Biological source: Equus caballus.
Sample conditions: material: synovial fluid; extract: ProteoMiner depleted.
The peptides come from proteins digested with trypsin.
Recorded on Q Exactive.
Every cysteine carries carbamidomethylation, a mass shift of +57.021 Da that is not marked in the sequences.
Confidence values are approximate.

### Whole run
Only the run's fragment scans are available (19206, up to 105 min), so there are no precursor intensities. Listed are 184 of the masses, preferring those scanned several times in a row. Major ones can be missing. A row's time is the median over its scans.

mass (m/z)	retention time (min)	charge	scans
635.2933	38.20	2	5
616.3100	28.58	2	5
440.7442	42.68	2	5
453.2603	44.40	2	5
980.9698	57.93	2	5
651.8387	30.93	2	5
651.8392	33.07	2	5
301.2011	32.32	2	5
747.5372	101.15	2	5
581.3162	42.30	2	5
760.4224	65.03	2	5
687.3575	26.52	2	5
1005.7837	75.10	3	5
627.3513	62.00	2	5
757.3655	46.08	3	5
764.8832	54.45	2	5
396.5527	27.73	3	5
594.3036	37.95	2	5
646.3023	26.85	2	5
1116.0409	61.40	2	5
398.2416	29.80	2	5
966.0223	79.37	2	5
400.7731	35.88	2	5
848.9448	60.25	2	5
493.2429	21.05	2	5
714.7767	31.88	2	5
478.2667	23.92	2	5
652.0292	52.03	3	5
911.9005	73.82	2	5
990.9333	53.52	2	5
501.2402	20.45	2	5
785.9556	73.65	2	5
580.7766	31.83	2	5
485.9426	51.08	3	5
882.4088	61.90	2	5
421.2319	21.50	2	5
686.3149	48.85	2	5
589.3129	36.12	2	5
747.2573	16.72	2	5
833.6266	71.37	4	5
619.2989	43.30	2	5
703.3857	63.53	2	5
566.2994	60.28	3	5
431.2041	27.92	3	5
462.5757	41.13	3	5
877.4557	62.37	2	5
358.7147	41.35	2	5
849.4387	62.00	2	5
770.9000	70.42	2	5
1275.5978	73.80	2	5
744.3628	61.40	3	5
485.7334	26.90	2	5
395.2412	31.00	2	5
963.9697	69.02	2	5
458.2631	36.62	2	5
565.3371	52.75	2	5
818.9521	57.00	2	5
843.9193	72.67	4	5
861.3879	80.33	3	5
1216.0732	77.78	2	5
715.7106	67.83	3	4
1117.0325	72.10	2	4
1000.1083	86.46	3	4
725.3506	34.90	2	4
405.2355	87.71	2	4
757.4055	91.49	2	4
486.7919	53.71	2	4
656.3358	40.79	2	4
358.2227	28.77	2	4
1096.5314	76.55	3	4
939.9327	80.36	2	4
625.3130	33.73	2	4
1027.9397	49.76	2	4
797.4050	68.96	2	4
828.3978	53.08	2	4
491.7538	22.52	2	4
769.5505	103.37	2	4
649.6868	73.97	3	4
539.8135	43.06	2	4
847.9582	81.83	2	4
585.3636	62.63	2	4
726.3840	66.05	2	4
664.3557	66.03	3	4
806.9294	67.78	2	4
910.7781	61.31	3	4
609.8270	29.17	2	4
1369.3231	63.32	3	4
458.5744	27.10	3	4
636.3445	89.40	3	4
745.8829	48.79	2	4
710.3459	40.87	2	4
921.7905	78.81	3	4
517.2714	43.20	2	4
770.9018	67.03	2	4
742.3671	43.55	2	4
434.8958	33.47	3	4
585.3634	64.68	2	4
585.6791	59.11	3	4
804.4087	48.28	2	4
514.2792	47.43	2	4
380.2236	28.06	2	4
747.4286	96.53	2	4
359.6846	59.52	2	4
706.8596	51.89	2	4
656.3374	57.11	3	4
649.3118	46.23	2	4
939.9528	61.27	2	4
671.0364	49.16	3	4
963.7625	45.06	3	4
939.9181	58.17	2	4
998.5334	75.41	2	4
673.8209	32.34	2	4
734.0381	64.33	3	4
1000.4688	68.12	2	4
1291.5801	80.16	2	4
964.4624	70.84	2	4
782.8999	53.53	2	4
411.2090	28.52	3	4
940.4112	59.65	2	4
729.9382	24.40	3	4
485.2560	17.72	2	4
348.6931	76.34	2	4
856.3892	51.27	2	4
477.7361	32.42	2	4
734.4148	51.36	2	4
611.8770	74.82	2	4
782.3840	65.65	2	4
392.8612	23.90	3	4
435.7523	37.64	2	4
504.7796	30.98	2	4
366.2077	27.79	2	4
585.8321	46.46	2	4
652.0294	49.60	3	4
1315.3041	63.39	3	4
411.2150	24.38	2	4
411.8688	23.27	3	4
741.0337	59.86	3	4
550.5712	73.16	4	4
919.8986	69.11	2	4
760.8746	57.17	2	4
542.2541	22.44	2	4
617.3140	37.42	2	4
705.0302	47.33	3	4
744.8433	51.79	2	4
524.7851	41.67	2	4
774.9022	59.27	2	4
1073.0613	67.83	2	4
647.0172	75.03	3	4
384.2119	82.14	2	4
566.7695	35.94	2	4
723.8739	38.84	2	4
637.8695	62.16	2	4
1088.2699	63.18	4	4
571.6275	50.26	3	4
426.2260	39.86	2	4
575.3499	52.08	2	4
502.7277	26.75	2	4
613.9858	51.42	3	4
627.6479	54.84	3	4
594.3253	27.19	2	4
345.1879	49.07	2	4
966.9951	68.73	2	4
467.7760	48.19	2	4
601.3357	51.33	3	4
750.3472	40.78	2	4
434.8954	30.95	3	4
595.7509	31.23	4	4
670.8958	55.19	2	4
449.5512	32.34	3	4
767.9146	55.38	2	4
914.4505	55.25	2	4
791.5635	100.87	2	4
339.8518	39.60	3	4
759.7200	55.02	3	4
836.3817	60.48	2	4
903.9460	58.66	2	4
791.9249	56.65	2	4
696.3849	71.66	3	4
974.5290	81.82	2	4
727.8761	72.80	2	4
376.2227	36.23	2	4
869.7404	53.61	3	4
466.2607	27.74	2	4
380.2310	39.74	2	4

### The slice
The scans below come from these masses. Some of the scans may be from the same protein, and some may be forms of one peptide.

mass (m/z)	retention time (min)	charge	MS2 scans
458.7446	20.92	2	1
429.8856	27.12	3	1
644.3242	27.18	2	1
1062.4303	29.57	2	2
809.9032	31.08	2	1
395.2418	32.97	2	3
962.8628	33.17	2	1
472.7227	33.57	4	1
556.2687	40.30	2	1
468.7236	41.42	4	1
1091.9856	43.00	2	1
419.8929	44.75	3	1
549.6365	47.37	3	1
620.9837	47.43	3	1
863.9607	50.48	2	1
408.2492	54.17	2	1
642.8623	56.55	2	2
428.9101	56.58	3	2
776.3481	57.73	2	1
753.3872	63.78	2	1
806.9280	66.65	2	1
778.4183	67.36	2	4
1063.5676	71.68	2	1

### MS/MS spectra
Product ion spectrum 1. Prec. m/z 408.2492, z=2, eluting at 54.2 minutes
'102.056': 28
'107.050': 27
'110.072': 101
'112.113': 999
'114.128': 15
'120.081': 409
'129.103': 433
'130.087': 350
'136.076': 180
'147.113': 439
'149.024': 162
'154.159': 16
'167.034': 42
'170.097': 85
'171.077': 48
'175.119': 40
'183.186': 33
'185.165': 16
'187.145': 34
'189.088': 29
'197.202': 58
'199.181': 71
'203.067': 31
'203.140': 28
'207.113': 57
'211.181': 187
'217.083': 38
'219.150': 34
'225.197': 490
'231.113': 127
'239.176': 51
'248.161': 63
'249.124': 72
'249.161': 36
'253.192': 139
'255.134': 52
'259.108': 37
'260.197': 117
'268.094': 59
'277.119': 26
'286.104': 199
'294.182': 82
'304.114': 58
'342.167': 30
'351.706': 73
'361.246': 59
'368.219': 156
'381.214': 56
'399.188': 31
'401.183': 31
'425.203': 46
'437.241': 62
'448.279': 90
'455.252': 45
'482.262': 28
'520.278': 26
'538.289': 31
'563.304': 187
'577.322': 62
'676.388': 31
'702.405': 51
Annotated peaks: a1 at 112.11 | a2 at 225.20 | y1 at 147.11 | y1-H2O at 129.10 | y1-NH3 at 130.09 | int(DST-H2O) at 286.10 | y5 at 563.30 | b3 at 368.22 | b2 at 253.19 | y2 at 260.20 | y4 at 448.28 | b4-H2O at 437.24 | y3 at 361.25 | int(DST) at 304.11 | int(ST-H2O) at 171.08 | b4 at 455.25 | int(DS) at 203.07 | b5-H2O at 538.29 | y6 at 676.39 | int(ST) at 189.09
Top hit: (+26)-ILDSTLK (confidence 0.85)

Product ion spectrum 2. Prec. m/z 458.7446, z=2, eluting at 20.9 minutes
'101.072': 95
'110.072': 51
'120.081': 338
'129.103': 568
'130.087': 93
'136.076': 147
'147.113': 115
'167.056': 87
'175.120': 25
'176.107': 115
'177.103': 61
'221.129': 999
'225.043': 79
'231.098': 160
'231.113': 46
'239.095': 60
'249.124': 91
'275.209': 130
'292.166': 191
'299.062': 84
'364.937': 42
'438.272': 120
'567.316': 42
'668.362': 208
Annotated peaks: a2 at 221.13 | y1-H2O at 129.10 | imm. F at 120.08 | y5 at 668.36 | int(YK) at 292.17 | int(TE) at 231.10 | imm. Y at 136.08 | y2 at 275.21 | y3 at 438.27 | y1 at 147.11 | y1-NH3 at 130.09 | b2 at 249.12 | b2-H2O at 231.11 | y4 at 567.32
Top hit: TFTEYKK (confidence 0.99)

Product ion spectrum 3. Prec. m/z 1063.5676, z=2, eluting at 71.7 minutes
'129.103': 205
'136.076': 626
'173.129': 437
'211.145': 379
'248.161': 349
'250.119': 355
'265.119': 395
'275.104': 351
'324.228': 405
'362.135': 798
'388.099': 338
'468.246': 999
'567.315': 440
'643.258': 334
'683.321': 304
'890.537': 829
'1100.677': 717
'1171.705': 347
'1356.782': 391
Annotated peaks: y4 at 468.25 | y8 at 890.54 | b3-H2O at 362.14 | y10 at 1100.68 | imm. Y at 136.08 | y5 at 567.32 | int(LPL) at 324.23 | a2 at 265.12 | y13 at 1356.78 | int(PL) at 211.15 | b2-H2O at 275.10 | y2 at 248.16 | y11 at 1171.71 | y1-H2O at 129.10
Top hit: EYSINYGQAPLPLLVGYTK (confidence 0.90)

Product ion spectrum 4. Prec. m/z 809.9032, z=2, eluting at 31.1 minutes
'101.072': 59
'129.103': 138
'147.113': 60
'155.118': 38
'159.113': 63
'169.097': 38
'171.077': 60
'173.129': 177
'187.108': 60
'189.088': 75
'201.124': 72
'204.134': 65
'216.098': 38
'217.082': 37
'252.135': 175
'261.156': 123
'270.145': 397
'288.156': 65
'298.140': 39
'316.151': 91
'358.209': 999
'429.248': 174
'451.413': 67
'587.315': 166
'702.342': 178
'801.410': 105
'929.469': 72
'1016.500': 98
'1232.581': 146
Annotated peaks: y4 at 358.21 | b3-H2O at 270.15 | y8 at 702.34 | int(TV-CO) at 173.13 | y5 at 429.25 | y7 at 587.32 | y13 at 1232.58 | y1-H2O at 129.10 | y3 at 261.16 | y9 at 801.41 | y11 at 1016.50 | int(TVD) at 316.15 | int(ST) at 189.09 | int(TV) at 201.12 | y10 at 929.47 | y2 at 204.13 | b3 at 288.16 | a2 at 159.11 | int(ST-H2O) at 171.08 | b2 at 187.11 | y1 at 147.11 | imm. Q at 101.07 | int(TVD-H2O) at 298.14 | b2-H2O at 169.10 | int(SQ) at 216.10 | int(DT) at 217.08
Top hit: VSTVDTSQVDGTAPGGK (confidence 0.99)

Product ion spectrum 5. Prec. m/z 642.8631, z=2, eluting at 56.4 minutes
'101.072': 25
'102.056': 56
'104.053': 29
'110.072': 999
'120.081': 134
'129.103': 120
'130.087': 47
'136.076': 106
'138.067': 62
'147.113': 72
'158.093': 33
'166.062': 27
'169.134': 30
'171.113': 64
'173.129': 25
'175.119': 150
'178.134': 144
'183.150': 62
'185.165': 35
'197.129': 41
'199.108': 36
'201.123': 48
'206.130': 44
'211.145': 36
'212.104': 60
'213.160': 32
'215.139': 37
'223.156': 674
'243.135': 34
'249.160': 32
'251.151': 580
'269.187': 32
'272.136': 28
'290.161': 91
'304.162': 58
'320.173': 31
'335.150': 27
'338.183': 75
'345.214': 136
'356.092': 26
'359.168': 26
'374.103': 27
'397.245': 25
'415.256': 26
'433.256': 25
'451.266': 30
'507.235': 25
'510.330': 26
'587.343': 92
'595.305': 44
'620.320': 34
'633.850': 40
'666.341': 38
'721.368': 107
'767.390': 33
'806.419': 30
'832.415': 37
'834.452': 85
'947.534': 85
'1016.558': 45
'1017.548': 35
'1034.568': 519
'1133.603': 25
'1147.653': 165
Annotated peaks: imm. H at 110.07 | a2 at 223.16 | b2 at 251.15 | y9 at 1034.57 | y10 at 1147.65 | y1 at 175.12 | y6 at 721.37 | y8 at 947.53 | y7 at 834.45 | b3 at 338.18 | int(LS) at 201.12 | y9-H2O at 1016.56 | int(LT-H2O) at 197.13 | parent-H2O²⁺ at 633.85 | int(LT) at 215.14 | y9-NH3 at 1017.55 | y5 at 620.32 | y1-NH3 at 158.09 | b3-H2O at 320.17 | b4 at 451.27 | imm. M at 104.05 | y2-NH3 at 272.14 | y3-NH3 at 359.17 | int(SLLT) at 415.26 | int(LS-CO) at 173.13 | y4 at 507.24 | b4-H2O at 433.26
Top hit: HLSLLTIMSNR (confidence 0.99)

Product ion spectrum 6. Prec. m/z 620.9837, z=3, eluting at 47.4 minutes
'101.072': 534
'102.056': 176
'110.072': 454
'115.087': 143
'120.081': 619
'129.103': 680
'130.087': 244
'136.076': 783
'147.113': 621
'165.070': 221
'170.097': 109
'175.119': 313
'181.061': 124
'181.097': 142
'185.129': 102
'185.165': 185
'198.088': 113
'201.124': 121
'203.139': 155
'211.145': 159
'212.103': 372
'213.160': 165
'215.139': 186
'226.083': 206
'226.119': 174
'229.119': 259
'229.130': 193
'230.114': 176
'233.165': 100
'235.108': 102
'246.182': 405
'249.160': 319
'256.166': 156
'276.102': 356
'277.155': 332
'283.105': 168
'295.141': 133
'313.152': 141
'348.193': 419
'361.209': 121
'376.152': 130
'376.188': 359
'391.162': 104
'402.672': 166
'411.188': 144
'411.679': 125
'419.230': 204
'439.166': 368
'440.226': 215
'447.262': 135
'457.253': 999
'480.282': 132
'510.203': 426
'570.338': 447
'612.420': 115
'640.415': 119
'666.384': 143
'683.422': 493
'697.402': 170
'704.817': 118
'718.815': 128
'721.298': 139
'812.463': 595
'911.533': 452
Annotated peaks: y4 at 457.25 | imm. Y at 136.08 | y7 at 812.46 | imm. Q at 101.07 | y6 at 683.42 | y8 at 911.53 | y5 at 570.34 | b4 at 510.20 | b2-CH4SO at 212.10 | b3 at 439.17 | b2 at 276.10 | y1 at 175.12 | y4-NH3 at 440.23 | y4²⁺ at 229.13 | imm. E at 102.06 | int(PNT) at 313.15 | b6 at 721.30 | y8-H2O²⁺ at 447.26 | int(PNT-H2O) at 295.14
Top hit: M(ox)QYAPNTQVEILPQGR (confidence 0.99)

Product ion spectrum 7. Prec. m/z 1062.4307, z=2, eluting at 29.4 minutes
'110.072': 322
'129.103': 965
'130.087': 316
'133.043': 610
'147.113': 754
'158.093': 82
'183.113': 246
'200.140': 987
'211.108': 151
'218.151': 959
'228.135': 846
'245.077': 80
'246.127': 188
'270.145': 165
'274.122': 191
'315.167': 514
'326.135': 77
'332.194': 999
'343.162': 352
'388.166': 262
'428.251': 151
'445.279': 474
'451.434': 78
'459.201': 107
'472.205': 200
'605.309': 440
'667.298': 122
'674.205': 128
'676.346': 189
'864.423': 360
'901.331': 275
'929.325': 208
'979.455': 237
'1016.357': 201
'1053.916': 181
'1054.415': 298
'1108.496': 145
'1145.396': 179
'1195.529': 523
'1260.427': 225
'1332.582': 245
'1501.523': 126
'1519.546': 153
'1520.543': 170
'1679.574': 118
Annotated peaks: y3 at 332.19 | a2 at 200.14 | y1-H2O at 129.10 | y2 at 218.15 | b2 at 228.14 | y1 at 147.11 | imm. C(cam) at 133.04 | y11 at 1195.53 | a3 at 315.17 | y4 at 445.28 | y5 at 605.31 | y8 at 864.42 | b3 at 343.16 | imm. H at 110.07 | y1-NH3 at 130.09 | parent-NH3²⁺ iso1 at 1054.42 | a7 at 901.33 | int(CLN) at 388.17 | y12 at 1332.58 | y9 at 979.46 | b10 at 1260.43 | b7 at 929.33 | b8 at 1016.36 | b4 at 472.21 | int(CL) at 274.12 | y6 at 676.35 | int(CL-CO) at 246.13 | parent-NH3²⁺ at 1053.92 | b9 at 1145.40 | b13 iso1 at 1520.54 | b13 at 1519.55 | b2-NH3 at 211.11 | y4-NH3 at 428.25 | y10 at 1108.50 | b13-H2O at 1501.52 | b14 at 1679.57 | int(ACLN) at 459.20 | int(DE) at 245.08 | b3-NH3 at 326.14
Top hit: NLDECCHSEDSTACLNAK (confidence 0.99)

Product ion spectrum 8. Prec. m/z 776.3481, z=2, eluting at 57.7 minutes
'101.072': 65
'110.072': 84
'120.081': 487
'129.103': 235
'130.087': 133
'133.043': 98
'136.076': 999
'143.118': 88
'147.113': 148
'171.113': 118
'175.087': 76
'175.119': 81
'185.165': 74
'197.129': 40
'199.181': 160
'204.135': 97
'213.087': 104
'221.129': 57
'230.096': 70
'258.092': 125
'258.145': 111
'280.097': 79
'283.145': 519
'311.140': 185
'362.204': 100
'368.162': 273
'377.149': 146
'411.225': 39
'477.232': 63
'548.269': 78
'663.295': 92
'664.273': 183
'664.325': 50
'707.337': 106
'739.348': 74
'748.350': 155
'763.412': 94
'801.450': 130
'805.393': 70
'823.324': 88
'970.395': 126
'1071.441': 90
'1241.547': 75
Annotated peaks: imm. Y at 136.08 | a2 at 283.15 | imm. F at 120.08 | b3 at 368.16 | y1-H2O at 129.10 | b2 at 311.14 | y1 at 147.11 | y1-NH3 at 130.09 | y8 at 970.40 | int(GL) at 171.11 | y2-NH3 at 258.15 | y3 at 362.20 | imm. C(cam) at 133.04 | y6 at 663.30 | y9 at 1071.44 | int(GL-CO) at 143.12 | y7 at 823.32 | y5 at 548.27 | y11 at 1241.55 | imm. Q at 101.07 | y4 at 477.23
Top hit: YFGLTFCDADSQK (confidence 0.99)

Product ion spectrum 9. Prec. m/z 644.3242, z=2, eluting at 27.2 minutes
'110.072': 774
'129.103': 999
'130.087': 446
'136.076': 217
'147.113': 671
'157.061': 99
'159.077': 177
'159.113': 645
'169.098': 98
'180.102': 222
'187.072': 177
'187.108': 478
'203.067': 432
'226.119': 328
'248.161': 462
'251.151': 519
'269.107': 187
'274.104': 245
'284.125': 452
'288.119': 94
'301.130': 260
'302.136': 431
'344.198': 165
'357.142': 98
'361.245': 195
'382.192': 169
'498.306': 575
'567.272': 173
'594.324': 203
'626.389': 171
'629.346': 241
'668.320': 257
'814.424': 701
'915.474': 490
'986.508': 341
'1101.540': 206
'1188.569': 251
Annotated peaks: y1-H2O at 129.10 | imm. H at 110.07 | y7 at 814.42 | y1 at 147.11 | a2 at 159.11 | y4 at 498.31 | int(HL) at 251.15 | y8 at 915.47 | b2 at 187.11 | y2 at 248.16 | b3-H2O at 284.13 | y1-NH3 at 130.09 | int(SD) at 203.07 | b3 at 302.14 | y9 at 986.51 | y11 at 1188.57 | int(SDA) at 274.10 | y5 at 629.35 | y10 at 1101.54 | y3 at 361.25 | int(MH) at 269.11 | int(DA) at 187.07 | int(TG) at 159.08 | int(MHL) at 382.19 | b2-H2O at 169.10 | int(DAT) at 288.12
Top hit: VSDATGQMHLTK (confidence 0.99)

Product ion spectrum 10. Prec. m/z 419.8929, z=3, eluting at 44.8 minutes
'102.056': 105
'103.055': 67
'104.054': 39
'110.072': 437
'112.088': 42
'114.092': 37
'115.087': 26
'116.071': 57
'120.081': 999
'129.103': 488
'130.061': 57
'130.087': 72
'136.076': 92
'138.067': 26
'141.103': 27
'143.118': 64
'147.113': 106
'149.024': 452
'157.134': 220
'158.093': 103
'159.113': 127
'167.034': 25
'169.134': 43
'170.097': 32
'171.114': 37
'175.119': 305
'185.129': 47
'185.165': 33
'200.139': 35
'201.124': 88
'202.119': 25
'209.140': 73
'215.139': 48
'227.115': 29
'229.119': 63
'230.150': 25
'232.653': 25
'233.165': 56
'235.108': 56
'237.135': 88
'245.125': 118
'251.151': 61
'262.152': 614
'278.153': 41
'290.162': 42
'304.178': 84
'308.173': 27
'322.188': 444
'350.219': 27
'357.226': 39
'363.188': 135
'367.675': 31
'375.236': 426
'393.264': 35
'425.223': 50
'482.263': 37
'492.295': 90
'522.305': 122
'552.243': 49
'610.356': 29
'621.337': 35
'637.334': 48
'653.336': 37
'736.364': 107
Annotated peaks: imm. F at 120.08 | y2 at 262.15 | b3 at 322.19 | imm. H at 110.07 | y3 at 375.24 | y1 at 175.12 | a2 at 157.13 | y4 at 522.31 | y2-NH3 at 245.13 | b7 at 736.36 | imm. E at 102.06 | y1-NH3 at 158.09 | b5 at 492.30 | int(IS) at 201.12 | int(HV) at 237.14 | b3-H2O at 304.18 | int(HV-CO) at 209.14 | int(VA-CO) at 143.12 | int(LH) at 251.15 | y5 at 637.33 | b2 at 185.13 | imm. R-NH3 at 112.09 | y3-H2O at 357.23 | int(VA) at 171.11 | b6 at 621.34 | int(LHV) at 350.22 | int(HVA) at 308.17
Top hit: ALHVAEDFISR (confidence 0.99)

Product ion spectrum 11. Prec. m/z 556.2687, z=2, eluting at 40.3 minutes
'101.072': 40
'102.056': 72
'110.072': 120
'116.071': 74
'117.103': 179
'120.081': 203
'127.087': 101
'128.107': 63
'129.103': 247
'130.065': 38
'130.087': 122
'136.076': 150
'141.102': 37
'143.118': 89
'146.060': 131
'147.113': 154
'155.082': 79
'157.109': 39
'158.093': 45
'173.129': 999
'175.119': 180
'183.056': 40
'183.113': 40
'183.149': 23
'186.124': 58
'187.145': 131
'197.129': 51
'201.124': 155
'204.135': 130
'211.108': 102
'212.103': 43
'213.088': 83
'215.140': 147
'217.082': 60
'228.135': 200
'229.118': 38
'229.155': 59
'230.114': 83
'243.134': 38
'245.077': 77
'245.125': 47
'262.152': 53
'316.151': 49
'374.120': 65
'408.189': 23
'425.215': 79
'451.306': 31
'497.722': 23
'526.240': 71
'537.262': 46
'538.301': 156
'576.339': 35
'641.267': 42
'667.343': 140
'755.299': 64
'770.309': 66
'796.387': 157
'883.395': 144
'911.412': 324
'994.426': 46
Annotated peaks: a2 at 173.13 | y7 at 911.41 | y1 at 175.12 | y6 at 796.39 | y4 at 538.30 | b2 at 201.12 | imm. Y at 136.08 | int(EL-CO) at 215.14 | y5 at 667.34 | y3 at 425.22 | int(DE) at 245.08 | imm. E at 102.06 | int(DEE) at 374.12 | int(DE-CO) at 217.08 | y2 at 262.15 | b3 at 316.15 | y2-NH3 at 245.13 | y1-NH3 at 158.09 | b2-H2O at 183.11 | y1-H2O at 157.11 | int(EL) at 243.13 | int(LD) at 229.12 | y3-NH3 at 408.19
Top hit: SLDEELYSR (confidence 0.99)

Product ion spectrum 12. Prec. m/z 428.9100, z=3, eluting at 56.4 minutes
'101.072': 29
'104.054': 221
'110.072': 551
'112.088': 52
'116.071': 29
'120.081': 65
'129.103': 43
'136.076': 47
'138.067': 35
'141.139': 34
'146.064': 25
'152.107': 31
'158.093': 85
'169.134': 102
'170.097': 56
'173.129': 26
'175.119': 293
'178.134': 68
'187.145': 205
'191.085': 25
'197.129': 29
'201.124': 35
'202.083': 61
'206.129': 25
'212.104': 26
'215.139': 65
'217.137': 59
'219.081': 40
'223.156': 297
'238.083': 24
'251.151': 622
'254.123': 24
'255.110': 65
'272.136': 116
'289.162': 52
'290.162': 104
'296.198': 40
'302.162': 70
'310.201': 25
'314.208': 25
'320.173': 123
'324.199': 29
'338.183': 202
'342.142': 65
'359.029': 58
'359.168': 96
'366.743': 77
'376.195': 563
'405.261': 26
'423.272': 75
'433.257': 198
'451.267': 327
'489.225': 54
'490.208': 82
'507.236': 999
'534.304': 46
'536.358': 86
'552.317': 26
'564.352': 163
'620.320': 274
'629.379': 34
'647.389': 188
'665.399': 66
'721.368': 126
Same neutral mass as scan 5, in a different charge state and at about the same time. Recurring here: that scan's b2, b3, b4, y1, y4, y5 and y6.
Annotated peaks: y4 at 507.24 | b2 at 251.15 | y3 at 376.20 | imm. H at 110.07 | b4 at 451.27 | a2 at 223.16 | y1 at 175.12 | y5 at 620.32 | imm. M at 104.05 | int(LT-CO) at 187.15 | b3 at 338.18 | b4-H2O at 433.26 | b6-H2O at 647.39 | b5 at 564.35 | y6 at 721.37 | b3-H2O at 320.17 | y2-NH3 at 272.14 | y3-NH3 at 359.17 | a5 at 536.36 | y1-NH3 at 158.09 | y4-NH3 at 490.21 | a4 at 423.27 | b6 at 665.40 | int(LT) at 215.14 | int(SN) at 202.08 | y4-H2O at 489.23 | imm. R-NH3 at 112.09 | y2 at 289.16 | int(LSL-H2O) at 296.20 | int(MS) at 219.08 | int(LS) at 201.12 | b6-H2O²⁺ at 324.20 | int(LT-H2O) at 197.13 | int(LS-CO) at 173.13 | int(MS-CO) at 191.09 | int(LSL) at 314.21 | y4²⁺ at 254.12
Top hit: HLSLLTIMSNR (confidence 0.99)

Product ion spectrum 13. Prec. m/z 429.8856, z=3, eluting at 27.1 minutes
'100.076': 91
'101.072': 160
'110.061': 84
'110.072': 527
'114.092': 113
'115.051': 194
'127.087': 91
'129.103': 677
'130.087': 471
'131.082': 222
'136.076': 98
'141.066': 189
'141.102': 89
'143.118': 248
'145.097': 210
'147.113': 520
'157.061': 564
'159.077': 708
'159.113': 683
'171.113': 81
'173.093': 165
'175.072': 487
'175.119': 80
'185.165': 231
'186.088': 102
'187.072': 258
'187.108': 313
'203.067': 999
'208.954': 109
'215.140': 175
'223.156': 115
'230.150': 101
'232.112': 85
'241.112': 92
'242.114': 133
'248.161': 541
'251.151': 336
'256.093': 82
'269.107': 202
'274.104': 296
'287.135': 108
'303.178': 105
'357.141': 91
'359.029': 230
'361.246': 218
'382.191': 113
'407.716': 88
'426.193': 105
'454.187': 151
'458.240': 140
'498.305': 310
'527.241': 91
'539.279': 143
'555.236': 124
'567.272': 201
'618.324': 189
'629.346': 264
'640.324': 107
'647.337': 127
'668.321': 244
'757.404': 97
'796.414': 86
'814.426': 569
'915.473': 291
Same neutral mass as scan 9, in a different charge state and at about the same time. The peaks in common include scan 9's b2, y1, y2, y3, y4, y5, y7 and y8.
Annotated peaks: a2 at 159.11 | y1-H2O at 129.10 | y7 at 814.43 | y2 at 248.16 | imm. H at 110.07 | y1 at 147.11 | y1-NH3 at 130.09 | b2 at 187.11 | y4 at 498.31 | int(SDA) at 274.10 | y8 at 915.47 | y5 at 629.35 | y3 at 361.25 | imm. Q at 101.07 | int(GQMH) at 454.19 | y8²⁺ at 458.24 | int(MHL) at 382.19 | int(TGQ) at 287.14 | y2-H2O at 230.15 | y6 at 757.40 | y7²⁺ at 407.72 | y7-H2O at 796.41 | int(SDA-H2O) at 256.09
Top hit: VSDATGQMHLTK (confidence 0.99)

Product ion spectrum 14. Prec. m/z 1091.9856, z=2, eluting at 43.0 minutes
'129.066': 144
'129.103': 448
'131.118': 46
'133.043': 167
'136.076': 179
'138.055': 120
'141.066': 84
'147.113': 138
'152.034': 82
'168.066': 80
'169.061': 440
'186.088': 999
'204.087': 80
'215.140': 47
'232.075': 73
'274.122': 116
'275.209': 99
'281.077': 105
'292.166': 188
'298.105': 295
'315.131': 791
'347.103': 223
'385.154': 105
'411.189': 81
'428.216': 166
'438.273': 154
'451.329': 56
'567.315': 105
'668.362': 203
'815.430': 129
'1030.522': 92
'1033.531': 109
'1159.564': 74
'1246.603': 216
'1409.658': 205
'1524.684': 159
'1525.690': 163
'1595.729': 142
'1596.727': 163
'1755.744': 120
Compared with scan 2, the neutral mass is about 1266.48 Da heavier. Recurring here: that scan's y1, y2, y3, y4 and y5.
Annotated peaks: b2 at 186.09 | b3 at 315.13 | y1-H2O at 129.10 | b2-NH3 at 169.06 | b3-NH3 at 298.11 | int(CAD) at 347.10 | y10 at 1246.60 | y11 at 1409.66 | y5 at 668.36 | int(YK) at 292.17 | imm. Y at 136.08 | imm. C(cam) at 133.04 | b4 at 428.22 | y13 iso1 at 1596.73 | y12 iso1 at 1525.69 | y12 at 1524.68 | y3 at 438.27 | y13 at 1595.73 | y1 at 147.11 | y6 at 815.43 | y14 at 1755.74 | int(LC) at 274.12 | y4 at 567.32 | y2 at 275.21 | y8 at 1030.52 | b4-NH3 at 411.19 | y9 at 1159.56 | int(CA) at 232.08
Top hit: GQELCADYSENTFTEYKK (confidence 0.99)

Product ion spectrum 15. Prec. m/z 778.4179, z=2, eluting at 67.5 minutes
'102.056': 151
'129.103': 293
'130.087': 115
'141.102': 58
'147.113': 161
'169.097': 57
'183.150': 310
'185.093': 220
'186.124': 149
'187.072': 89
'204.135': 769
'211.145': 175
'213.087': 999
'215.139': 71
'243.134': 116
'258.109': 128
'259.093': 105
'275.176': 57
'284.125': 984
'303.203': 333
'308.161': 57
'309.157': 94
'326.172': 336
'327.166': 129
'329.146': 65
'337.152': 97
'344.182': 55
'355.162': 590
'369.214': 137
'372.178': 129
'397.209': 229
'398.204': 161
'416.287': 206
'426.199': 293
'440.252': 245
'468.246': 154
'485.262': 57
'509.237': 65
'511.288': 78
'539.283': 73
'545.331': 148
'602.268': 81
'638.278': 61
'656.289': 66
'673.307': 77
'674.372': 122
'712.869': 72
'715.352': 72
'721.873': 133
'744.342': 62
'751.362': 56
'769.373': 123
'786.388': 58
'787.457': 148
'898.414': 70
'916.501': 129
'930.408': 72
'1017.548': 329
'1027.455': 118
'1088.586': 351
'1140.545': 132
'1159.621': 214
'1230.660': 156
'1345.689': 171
Annotated peaks: int(PD) at 213.09 | int(PDA) at 284.13 | y2 at 204.14 | int(PDAA) at 355.16 | y10 at 1088.59 | b3 at 326.17 | y3 at 303.20 | y9 at 1017.55 | a2 at 183.15 | y1-H2O at 129.10 | int(PDAAA) at 426.20 | a5 at 440.25 | b4 at 397.21 | int(PD-CO) at 185.09 | y11 at 1159.62 | y4 at 416.29 | b2 at 211.15 | y13 at 1345.69 | y1 at 147.11 | y12 at 1230.66 | b5 at 468.25 | imm. E at 102.06 | y2-H2O at 186.12 | y7 at 787.46 | y5 at 545.33 | a4 at 369.21 | y14²⁺ at 721.87 | b11 at 1140.55 | int(ELE) at 372.18 | y8 at 916.50 | int(DAA) at 258.11 | b8 at 769.37 | y6 at 674.37 | int(EL) at 243.13 | y1-NH3 at 130.09 | int(EE) at 259.09 | int(DA) at 187.07 | a6 at 511.29 | b6 at 539.28 | y14-H2O²⁺ at 712.87 | int(EL-CO) at 215.14 | int(DAAA) at 329.15 | b3-H2O at 308.16 | int(LEEL) at 485.26 | b8-H2O at 751.36 | int(TEL) at 344.18
Top hit: LPDAAATELEELVGK (confidence 0.99)

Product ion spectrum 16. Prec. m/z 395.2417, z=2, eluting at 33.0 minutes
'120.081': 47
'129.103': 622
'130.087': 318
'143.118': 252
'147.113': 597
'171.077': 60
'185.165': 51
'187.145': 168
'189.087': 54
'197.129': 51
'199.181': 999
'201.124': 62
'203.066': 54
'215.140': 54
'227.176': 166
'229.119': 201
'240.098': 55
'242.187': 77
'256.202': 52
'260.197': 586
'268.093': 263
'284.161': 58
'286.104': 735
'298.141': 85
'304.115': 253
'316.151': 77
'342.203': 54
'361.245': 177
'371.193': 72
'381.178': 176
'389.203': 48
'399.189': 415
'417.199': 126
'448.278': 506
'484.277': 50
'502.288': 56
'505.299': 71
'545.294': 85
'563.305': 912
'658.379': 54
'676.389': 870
Compared with scan 1, this peptide measures about 26.01 Da lighter. Recurring here: scan 1's y1, y2, y3, y4, y5 and y6. Moved by the same mass: scan 1's b2 to 227.18, b3 to 342.20.
Annotated peaks: a2 at 199.18 | y5 at 563.31 | y6 at 676.39 | int(DST-H2O) at 286.10 | y1-H2O at 129.10 | y1 at 147.11 | y2 at 260.20 | y4 at 448.28 | y1-NH3 at 130.09 | int(DST) at 304.12 | int(LD) at 229.12 | y3 at 361.25 | int(TL-CO) at 187.15 | b2 at 227.18 | int(LDST) at 417.20 | int(LDS-H2O) at 298.14 | y5-H2O at 545.29 | y2-H2O at 242.19 | int(LDS) at 316.15 | int(LD-CO) at 201.12 | int(ST-H2O) at 171.08 | int(ST) at 189.09 | b3 at 342.20 | y6-H2O at 658.38 | int(DS) at 203.07 | int(TL) at 215.14 | int(TL-H2O) at 197.13
Top hit: ILDSTLK (confidence 0.99)

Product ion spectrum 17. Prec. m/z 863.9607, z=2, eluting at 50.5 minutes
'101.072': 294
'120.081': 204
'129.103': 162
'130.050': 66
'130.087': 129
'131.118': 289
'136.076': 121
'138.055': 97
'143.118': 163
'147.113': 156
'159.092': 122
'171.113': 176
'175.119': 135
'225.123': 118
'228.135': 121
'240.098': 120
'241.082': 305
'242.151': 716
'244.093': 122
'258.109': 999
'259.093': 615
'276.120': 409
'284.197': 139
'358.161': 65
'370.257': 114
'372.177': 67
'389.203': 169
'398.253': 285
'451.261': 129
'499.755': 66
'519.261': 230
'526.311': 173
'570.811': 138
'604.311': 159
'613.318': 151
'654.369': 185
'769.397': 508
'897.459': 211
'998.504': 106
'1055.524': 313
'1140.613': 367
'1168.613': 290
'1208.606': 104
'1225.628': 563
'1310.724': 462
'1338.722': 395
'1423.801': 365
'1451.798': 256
Annotated peaks: y2-H2O at 258.11 | int(LQ) at 242.15 | y2-NH3 at 259.09 | b12 at 1225.63 | b7 at 769.40 | a13 at 1310.72 | y2 at 276.12 | b13 at 1338.72 | a11 at 1140.61 | a14 at 1423.80 | b10 at 1055.52 | imm. Q at 101.07 | b11 at 1168.61 | b4 at 398.25 | b14 at 1451.80 | b10-H2O²⁺ at 519.26 | b8 at 897.46 | b6 at 654.37 | int(AV) at 171.11 | b5 at 526.31 | y3 at 389.20 | int(AV-CO) at 143.12 | b12-H2O²⁺ at 604.31 | b12²⁺ at 613.32 | int(LGL) at 284.20 | int(QD) at 244.09 | int(VQ) at 228.14 | a4 at 370.26 | b9 at 998.50 | b12-NH3 at 1208.61 | y3-NH3 at 372.18 | b9²⁺ at 499.76 | y1-H2O at 130.05
Top hit: RAAVQQDQTGLGLLQE (confidence 0.99)

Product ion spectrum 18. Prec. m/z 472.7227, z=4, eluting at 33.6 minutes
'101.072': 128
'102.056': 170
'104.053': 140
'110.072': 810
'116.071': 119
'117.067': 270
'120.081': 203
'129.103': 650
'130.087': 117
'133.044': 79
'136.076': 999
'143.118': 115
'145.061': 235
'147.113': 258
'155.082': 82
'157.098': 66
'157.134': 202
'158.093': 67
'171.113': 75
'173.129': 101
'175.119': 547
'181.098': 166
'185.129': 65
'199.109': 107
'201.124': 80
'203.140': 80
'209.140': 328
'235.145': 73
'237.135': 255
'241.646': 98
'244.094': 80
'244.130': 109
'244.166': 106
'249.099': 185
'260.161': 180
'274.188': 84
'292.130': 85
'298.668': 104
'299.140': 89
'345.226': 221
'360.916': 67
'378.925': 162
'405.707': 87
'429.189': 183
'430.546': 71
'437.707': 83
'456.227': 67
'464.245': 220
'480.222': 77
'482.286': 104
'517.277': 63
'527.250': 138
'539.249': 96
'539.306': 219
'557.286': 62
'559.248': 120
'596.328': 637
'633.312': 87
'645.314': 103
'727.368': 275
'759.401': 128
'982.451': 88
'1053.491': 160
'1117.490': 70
Annotated peaks: imm. Y at 136.08 | imm. H at 110.07 | int(GV-CO) at 129.10 | y6 at 596.33 | y1 at 175.12 | int(HV-CO) at 209.14 | y7 at 727.37 | a2 at 117.07 | int(HV) at 237.14 | b2 at 145.06 | y3 at 345.23 | y5 at 539.31 | y8-NH3²⁺ at 429.19 | y11-CH4SO at 1053.49 | imm. M at 104.05 | y11-CH4SO²⁺ at 527.25 | imm. Q at 101.07 | y11²⁺ at 559.25 | int(VA-CO) at 143.12 | b3 at 244.13 | y4 at 482.29 | y6²⁺ at 298.67 | y4²⁺ at 241.65 | y10-CH4SO at 982.45 | y8-CH4SO²⁺ at 405.71 | int(YQ) at 292.13 | y2 at 274.19 | y8²⁺ at 437.71 | int(AGD) at 244.09 | int(VA) at 171.11 | y11 at 1117.49 | y1-NH3 at 158.09 | int(GV) at 157.10
Top hit: SGVYQHVAGDM(ox)MGGHAVR (confidence 0.95)

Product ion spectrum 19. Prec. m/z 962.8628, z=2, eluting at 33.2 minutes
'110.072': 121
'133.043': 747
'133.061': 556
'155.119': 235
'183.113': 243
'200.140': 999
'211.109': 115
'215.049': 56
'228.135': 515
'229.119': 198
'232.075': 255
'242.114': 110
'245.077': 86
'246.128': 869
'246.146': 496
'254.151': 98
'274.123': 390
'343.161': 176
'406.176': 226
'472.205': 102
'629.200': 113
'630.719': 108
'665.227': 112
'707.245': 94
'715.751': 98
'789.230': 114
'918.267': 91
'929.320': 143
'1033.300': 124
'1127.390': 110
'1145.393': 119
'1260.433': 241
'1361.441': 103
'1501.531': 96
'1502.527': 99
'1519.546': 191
Compared with scan 7, this peptide measures about 199.14 Da lighter. The peaks in common include scan 7's b2, b3, b4, b7, b9, b10 and b13. Shifted by that mass: scan 7's y3 to 133.06 (y1 here), y4 to 246.15 (y2 here), y5 to 406.18 (y3 here).
Annotated peaks: a2 at 200.14 | int(CL-CO) at 246.13 | imm. C(cam) at 133.04 | y1 at 133.06 | b2 at 228.14 | y2 at 246.15 | int(CL) at 274.12 | int(AC) at 232.08 | b10 at 1260.43 | y3 at 406.18 | y2-NH3 at 229.12 | b13 at 1519.55 | b3 at 343.16 | b7 at 929.32 | imm. H at 110.07 | b9 at 1145.39 | b2-NH3 at 211.11 | b11-H2O²⁺ at 665.23 | b9-H2O at 1127.39 | b10²⁺ at 630.72 | b4 at 472.21 | b13-NH3 at 1502.53 | b12-H2O²⁺ at 715.75 | b13-H2O at 1501.53 | int(DE) at 245.08
Top hit: NLDECCHSEDSTACLN (confidence 0.99)

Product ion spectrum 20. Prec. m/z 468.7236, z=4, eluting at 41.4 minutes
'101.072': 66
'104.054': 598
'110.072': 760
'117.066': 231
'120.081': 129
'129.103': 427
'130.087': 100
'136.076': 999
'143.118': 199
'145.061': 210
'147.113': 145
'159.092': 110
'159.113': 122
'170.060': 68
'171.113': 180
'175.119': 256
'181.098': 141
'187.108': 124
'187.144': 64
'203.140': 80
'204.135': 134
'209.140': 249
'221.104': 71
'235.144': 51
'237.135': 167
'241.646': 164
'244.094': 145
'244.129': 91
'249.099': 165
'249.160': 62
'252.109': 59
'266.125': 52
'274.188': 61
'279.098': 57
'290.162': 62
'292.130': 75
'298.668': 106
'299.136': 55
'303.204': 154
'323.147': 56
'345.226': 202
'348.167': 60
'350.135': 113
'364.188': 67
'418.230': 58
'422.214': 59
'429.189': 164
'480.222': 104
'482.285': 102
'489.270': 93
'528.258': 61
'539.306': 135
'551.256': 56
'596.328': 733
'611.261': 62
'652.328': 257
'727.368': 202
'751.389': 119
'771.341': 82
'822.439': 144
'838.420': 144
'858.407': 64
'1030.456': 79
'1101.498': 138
Against scan 18, this peptide measures about 16.00 Da lighter. The peaks in common include scan 18's y2, y3, y4, y4²⁺, y5, y6, y6²⁺ and y7. Shifted by that mass, divided by the ion's charge: scan 18's y11 to 1101.50, y11²⁺ to 551.26.
Annotated peaks: imm. Y at 136.08 | imm. H at 110.07 | y6 at 596.33 | imm. M at 104.05 | y1 at 175.12 | int(HV-CO) at 209.14 | a2 at 117.07 | b2 at 145.06 | y3 at 345.23 | y7 at 727.37 | int(VA-CO) at 143.12 | int(VA) at 171.11 | int(HV) at 237.14 | y4²⁺ at 241.65 | int(YQH) at 429.19 | int(AGD) at 244.09 | y11 at 1101.50 | y5 at 539.31 | y6²⁺ at 298.67 | y4 at 482.29 | b3 at 244.13 | y10 at 1030.46 | int(YQ) at 292.13 | y7²⁺ at 364.19 | imm. Q at 101.07 | y8 at 858.41 | y2 at 274.19 | int(VYQH) at 528.26 | int(GGH) at 252.11 | y11²⁺ at 551.26 | int(GGHA) at 323.15 | int(QH) at 266.13
Top hit: SGVYQHVAGDMMGGHAVR (confidence 0.99)

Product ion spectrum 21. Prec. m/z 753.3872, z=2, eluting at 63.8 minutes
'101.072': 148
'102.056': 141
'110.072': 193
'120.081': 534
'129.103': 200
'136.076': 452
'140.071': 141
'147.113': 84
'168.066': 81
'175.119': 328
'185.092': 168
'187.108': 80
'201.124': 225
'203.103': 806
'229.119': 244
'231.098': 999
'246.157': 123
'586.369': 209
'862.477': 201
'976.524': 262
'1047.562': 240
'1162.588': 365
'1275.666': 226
Annotated peaks: b2 at 231.10 | a2 at 203.10 | imm. F at 120.08 | y10 at 1162.59 | y1 at 175.12 | y8 at 976.52 | int(LD) at 229.12 | y9 at 1047.56 | y11 at 1275.67 | int(LD-CO) at 201.12 | y5 at 586.37 | y7 at 862.48 | imm. E at 102.06 | y2 at 246.16
Top hit: TELDANFENLLAR (confidence 0.99)

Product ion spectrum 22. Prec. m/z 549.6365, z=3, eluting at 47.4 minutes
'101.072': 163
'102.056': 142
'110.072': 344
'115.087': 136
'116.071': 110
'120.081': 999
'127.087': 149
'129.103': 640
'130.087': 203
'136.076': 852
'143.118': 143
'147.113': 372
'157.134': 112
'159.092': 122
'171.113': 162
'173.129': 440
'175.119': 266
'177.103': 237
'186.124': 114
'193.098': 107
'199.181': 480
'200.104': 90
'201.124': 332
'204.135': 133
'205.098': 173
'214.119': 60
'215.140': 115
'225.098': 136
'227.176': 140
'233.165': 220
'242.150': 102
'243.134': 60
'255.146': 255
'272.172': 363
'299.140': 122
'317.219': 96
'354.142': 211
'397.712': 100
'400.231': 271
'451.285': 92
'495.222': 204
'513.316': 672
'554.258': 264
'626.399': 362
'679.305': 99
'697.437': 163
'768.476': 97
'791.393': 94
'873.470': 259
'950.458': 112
Annotated peaks: y4 at 513.32 | a2 at 173.13 | y2 at 272.17 | y5 at 626.40 | imm. H at 110.07 | b2 at 201.12 | y3 at 400.23 | y1 at 175.12 | b5 at 554.26 | y2-NH3 at 255.15 | int(SHE) at 354.14 | imm. Q at 101.07 | y6 at 697.44 | imm. E at 102.06 | b9 at 950.46 | y7 at 768.48
Top hit: TVSHEPLDAALLQPR (confidence 0.99)

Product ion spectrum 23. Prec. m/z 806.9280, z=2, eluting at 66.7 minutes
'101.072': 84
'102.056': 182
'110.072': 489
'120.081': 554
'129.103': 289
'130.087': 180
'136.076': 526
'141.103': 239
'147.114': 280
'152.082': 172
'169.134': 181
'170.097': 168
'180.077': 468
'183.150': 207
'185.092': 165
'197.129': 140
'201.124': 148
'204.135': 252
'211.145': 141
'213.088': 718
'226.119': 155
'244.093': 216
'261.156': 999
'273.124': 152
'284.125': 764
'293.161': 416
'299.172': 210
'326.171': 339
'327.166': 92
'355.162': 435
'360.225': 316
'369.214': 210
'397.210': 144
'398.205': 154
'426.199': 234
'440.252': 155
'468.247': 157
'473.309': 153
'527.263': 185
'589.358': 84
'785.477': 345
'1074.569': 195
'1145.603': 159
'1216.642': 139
Annotated peaks: -
Top hit: not identified

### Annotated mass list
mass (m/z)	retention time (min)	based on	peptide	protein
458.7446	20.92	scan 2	TFTEYKK	Vitamin D-binding protein (F6T0P6)
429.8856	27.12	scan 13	VSDATGQMHLTK	CAPG
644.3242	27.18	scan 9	VSDATGQMHLTK	CAPG
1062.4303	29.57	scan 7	NLDECCHSEDSTACLNAK	Vitamin D-binding protein (F6T0P6)
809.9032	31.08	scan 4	VSTVDTSQVDGTAPGGK	EPB41L1
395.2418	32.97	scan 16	ILDSTLK	Vitamin D-binding protein (F6T0P6)
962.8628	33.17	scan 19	NLDECCHSEDSTACLN	Vitamin D-binding protein (F6T0P6)
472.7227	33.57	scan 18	SGVYQHVAGDM(ox)MGGHAVR	CTSB
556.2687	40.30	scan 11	SLDEELYSR	UBA7
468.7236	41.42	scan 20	SGVYQHVAGDMMGGHAVR	CTSB
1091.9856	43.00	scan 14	GQELCADYSENTFTEYKK	Vitamin D-binding protein (F6T0P6)
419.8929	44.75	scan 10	ALHVAEDFISR	CAPG
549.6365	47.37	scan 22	TVSHEPLDAALLQPR	UBA7
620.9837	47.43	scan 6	M(ox)QYAPNTQVEILPQGR	CAPG
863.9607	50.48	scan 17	RAAVQQDQTGLGLLQE	NT5C
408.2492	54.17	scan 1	(+26)-ILDSTLK	Vitamin D-binding protein (F6T0P6)
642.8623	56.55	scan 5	HLSLLTIMSNR	Vitamin D-binding protein (F6T0P6)
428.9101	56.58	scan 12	HLSLLTIMSNR	Vitamin D-binding protein (F6T0P6)
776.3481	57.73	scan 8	YFGLTFCDADSQK	EPB41L1
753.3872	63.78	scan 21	TELDANFENLLAR	a variant or close relative of SH3GLB1
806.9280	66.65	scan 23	unknown	-
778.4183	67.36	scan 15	LPDAAATELEELVGK	Vitamin D-binding protein (F6T0P6)
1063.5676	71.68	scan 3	EYSINYGQAPLPLLVGYTK	Vitamin D-binding protein (F6T0P6)

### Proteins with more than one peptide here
- Scans 1, 2, 3, 5, 7, 12, 14, 15, 16 and 19: 8 peptides of Vitamin D-binding protein (GC, F6T0P6). These scans cover residues 176-194, 222-232, 378-402, 417-434 and 444-458 of its 488 residues.
- Scans 4 and 8: 2 peptides of Protein 4.1 (EPB41L1, A0A3Q2HZN8). These scans cover residues 137-149 and 1468-1484 of its 1627 residues.
- Scans 6, 9, 10 and 13: 3 peptides of Macrophage-capping protein (CAPG, A0A3Q2H7R9). These scans cover residues 360-371 and 415-441 of its 454 residues.
- Scans 11 and 22: 2 peptides of Ubiquitin-like modifier-activating enzyme 7 (UBA7, F7CFS8). These scans cover residues 9-17 and 261-275 of its 959 residues.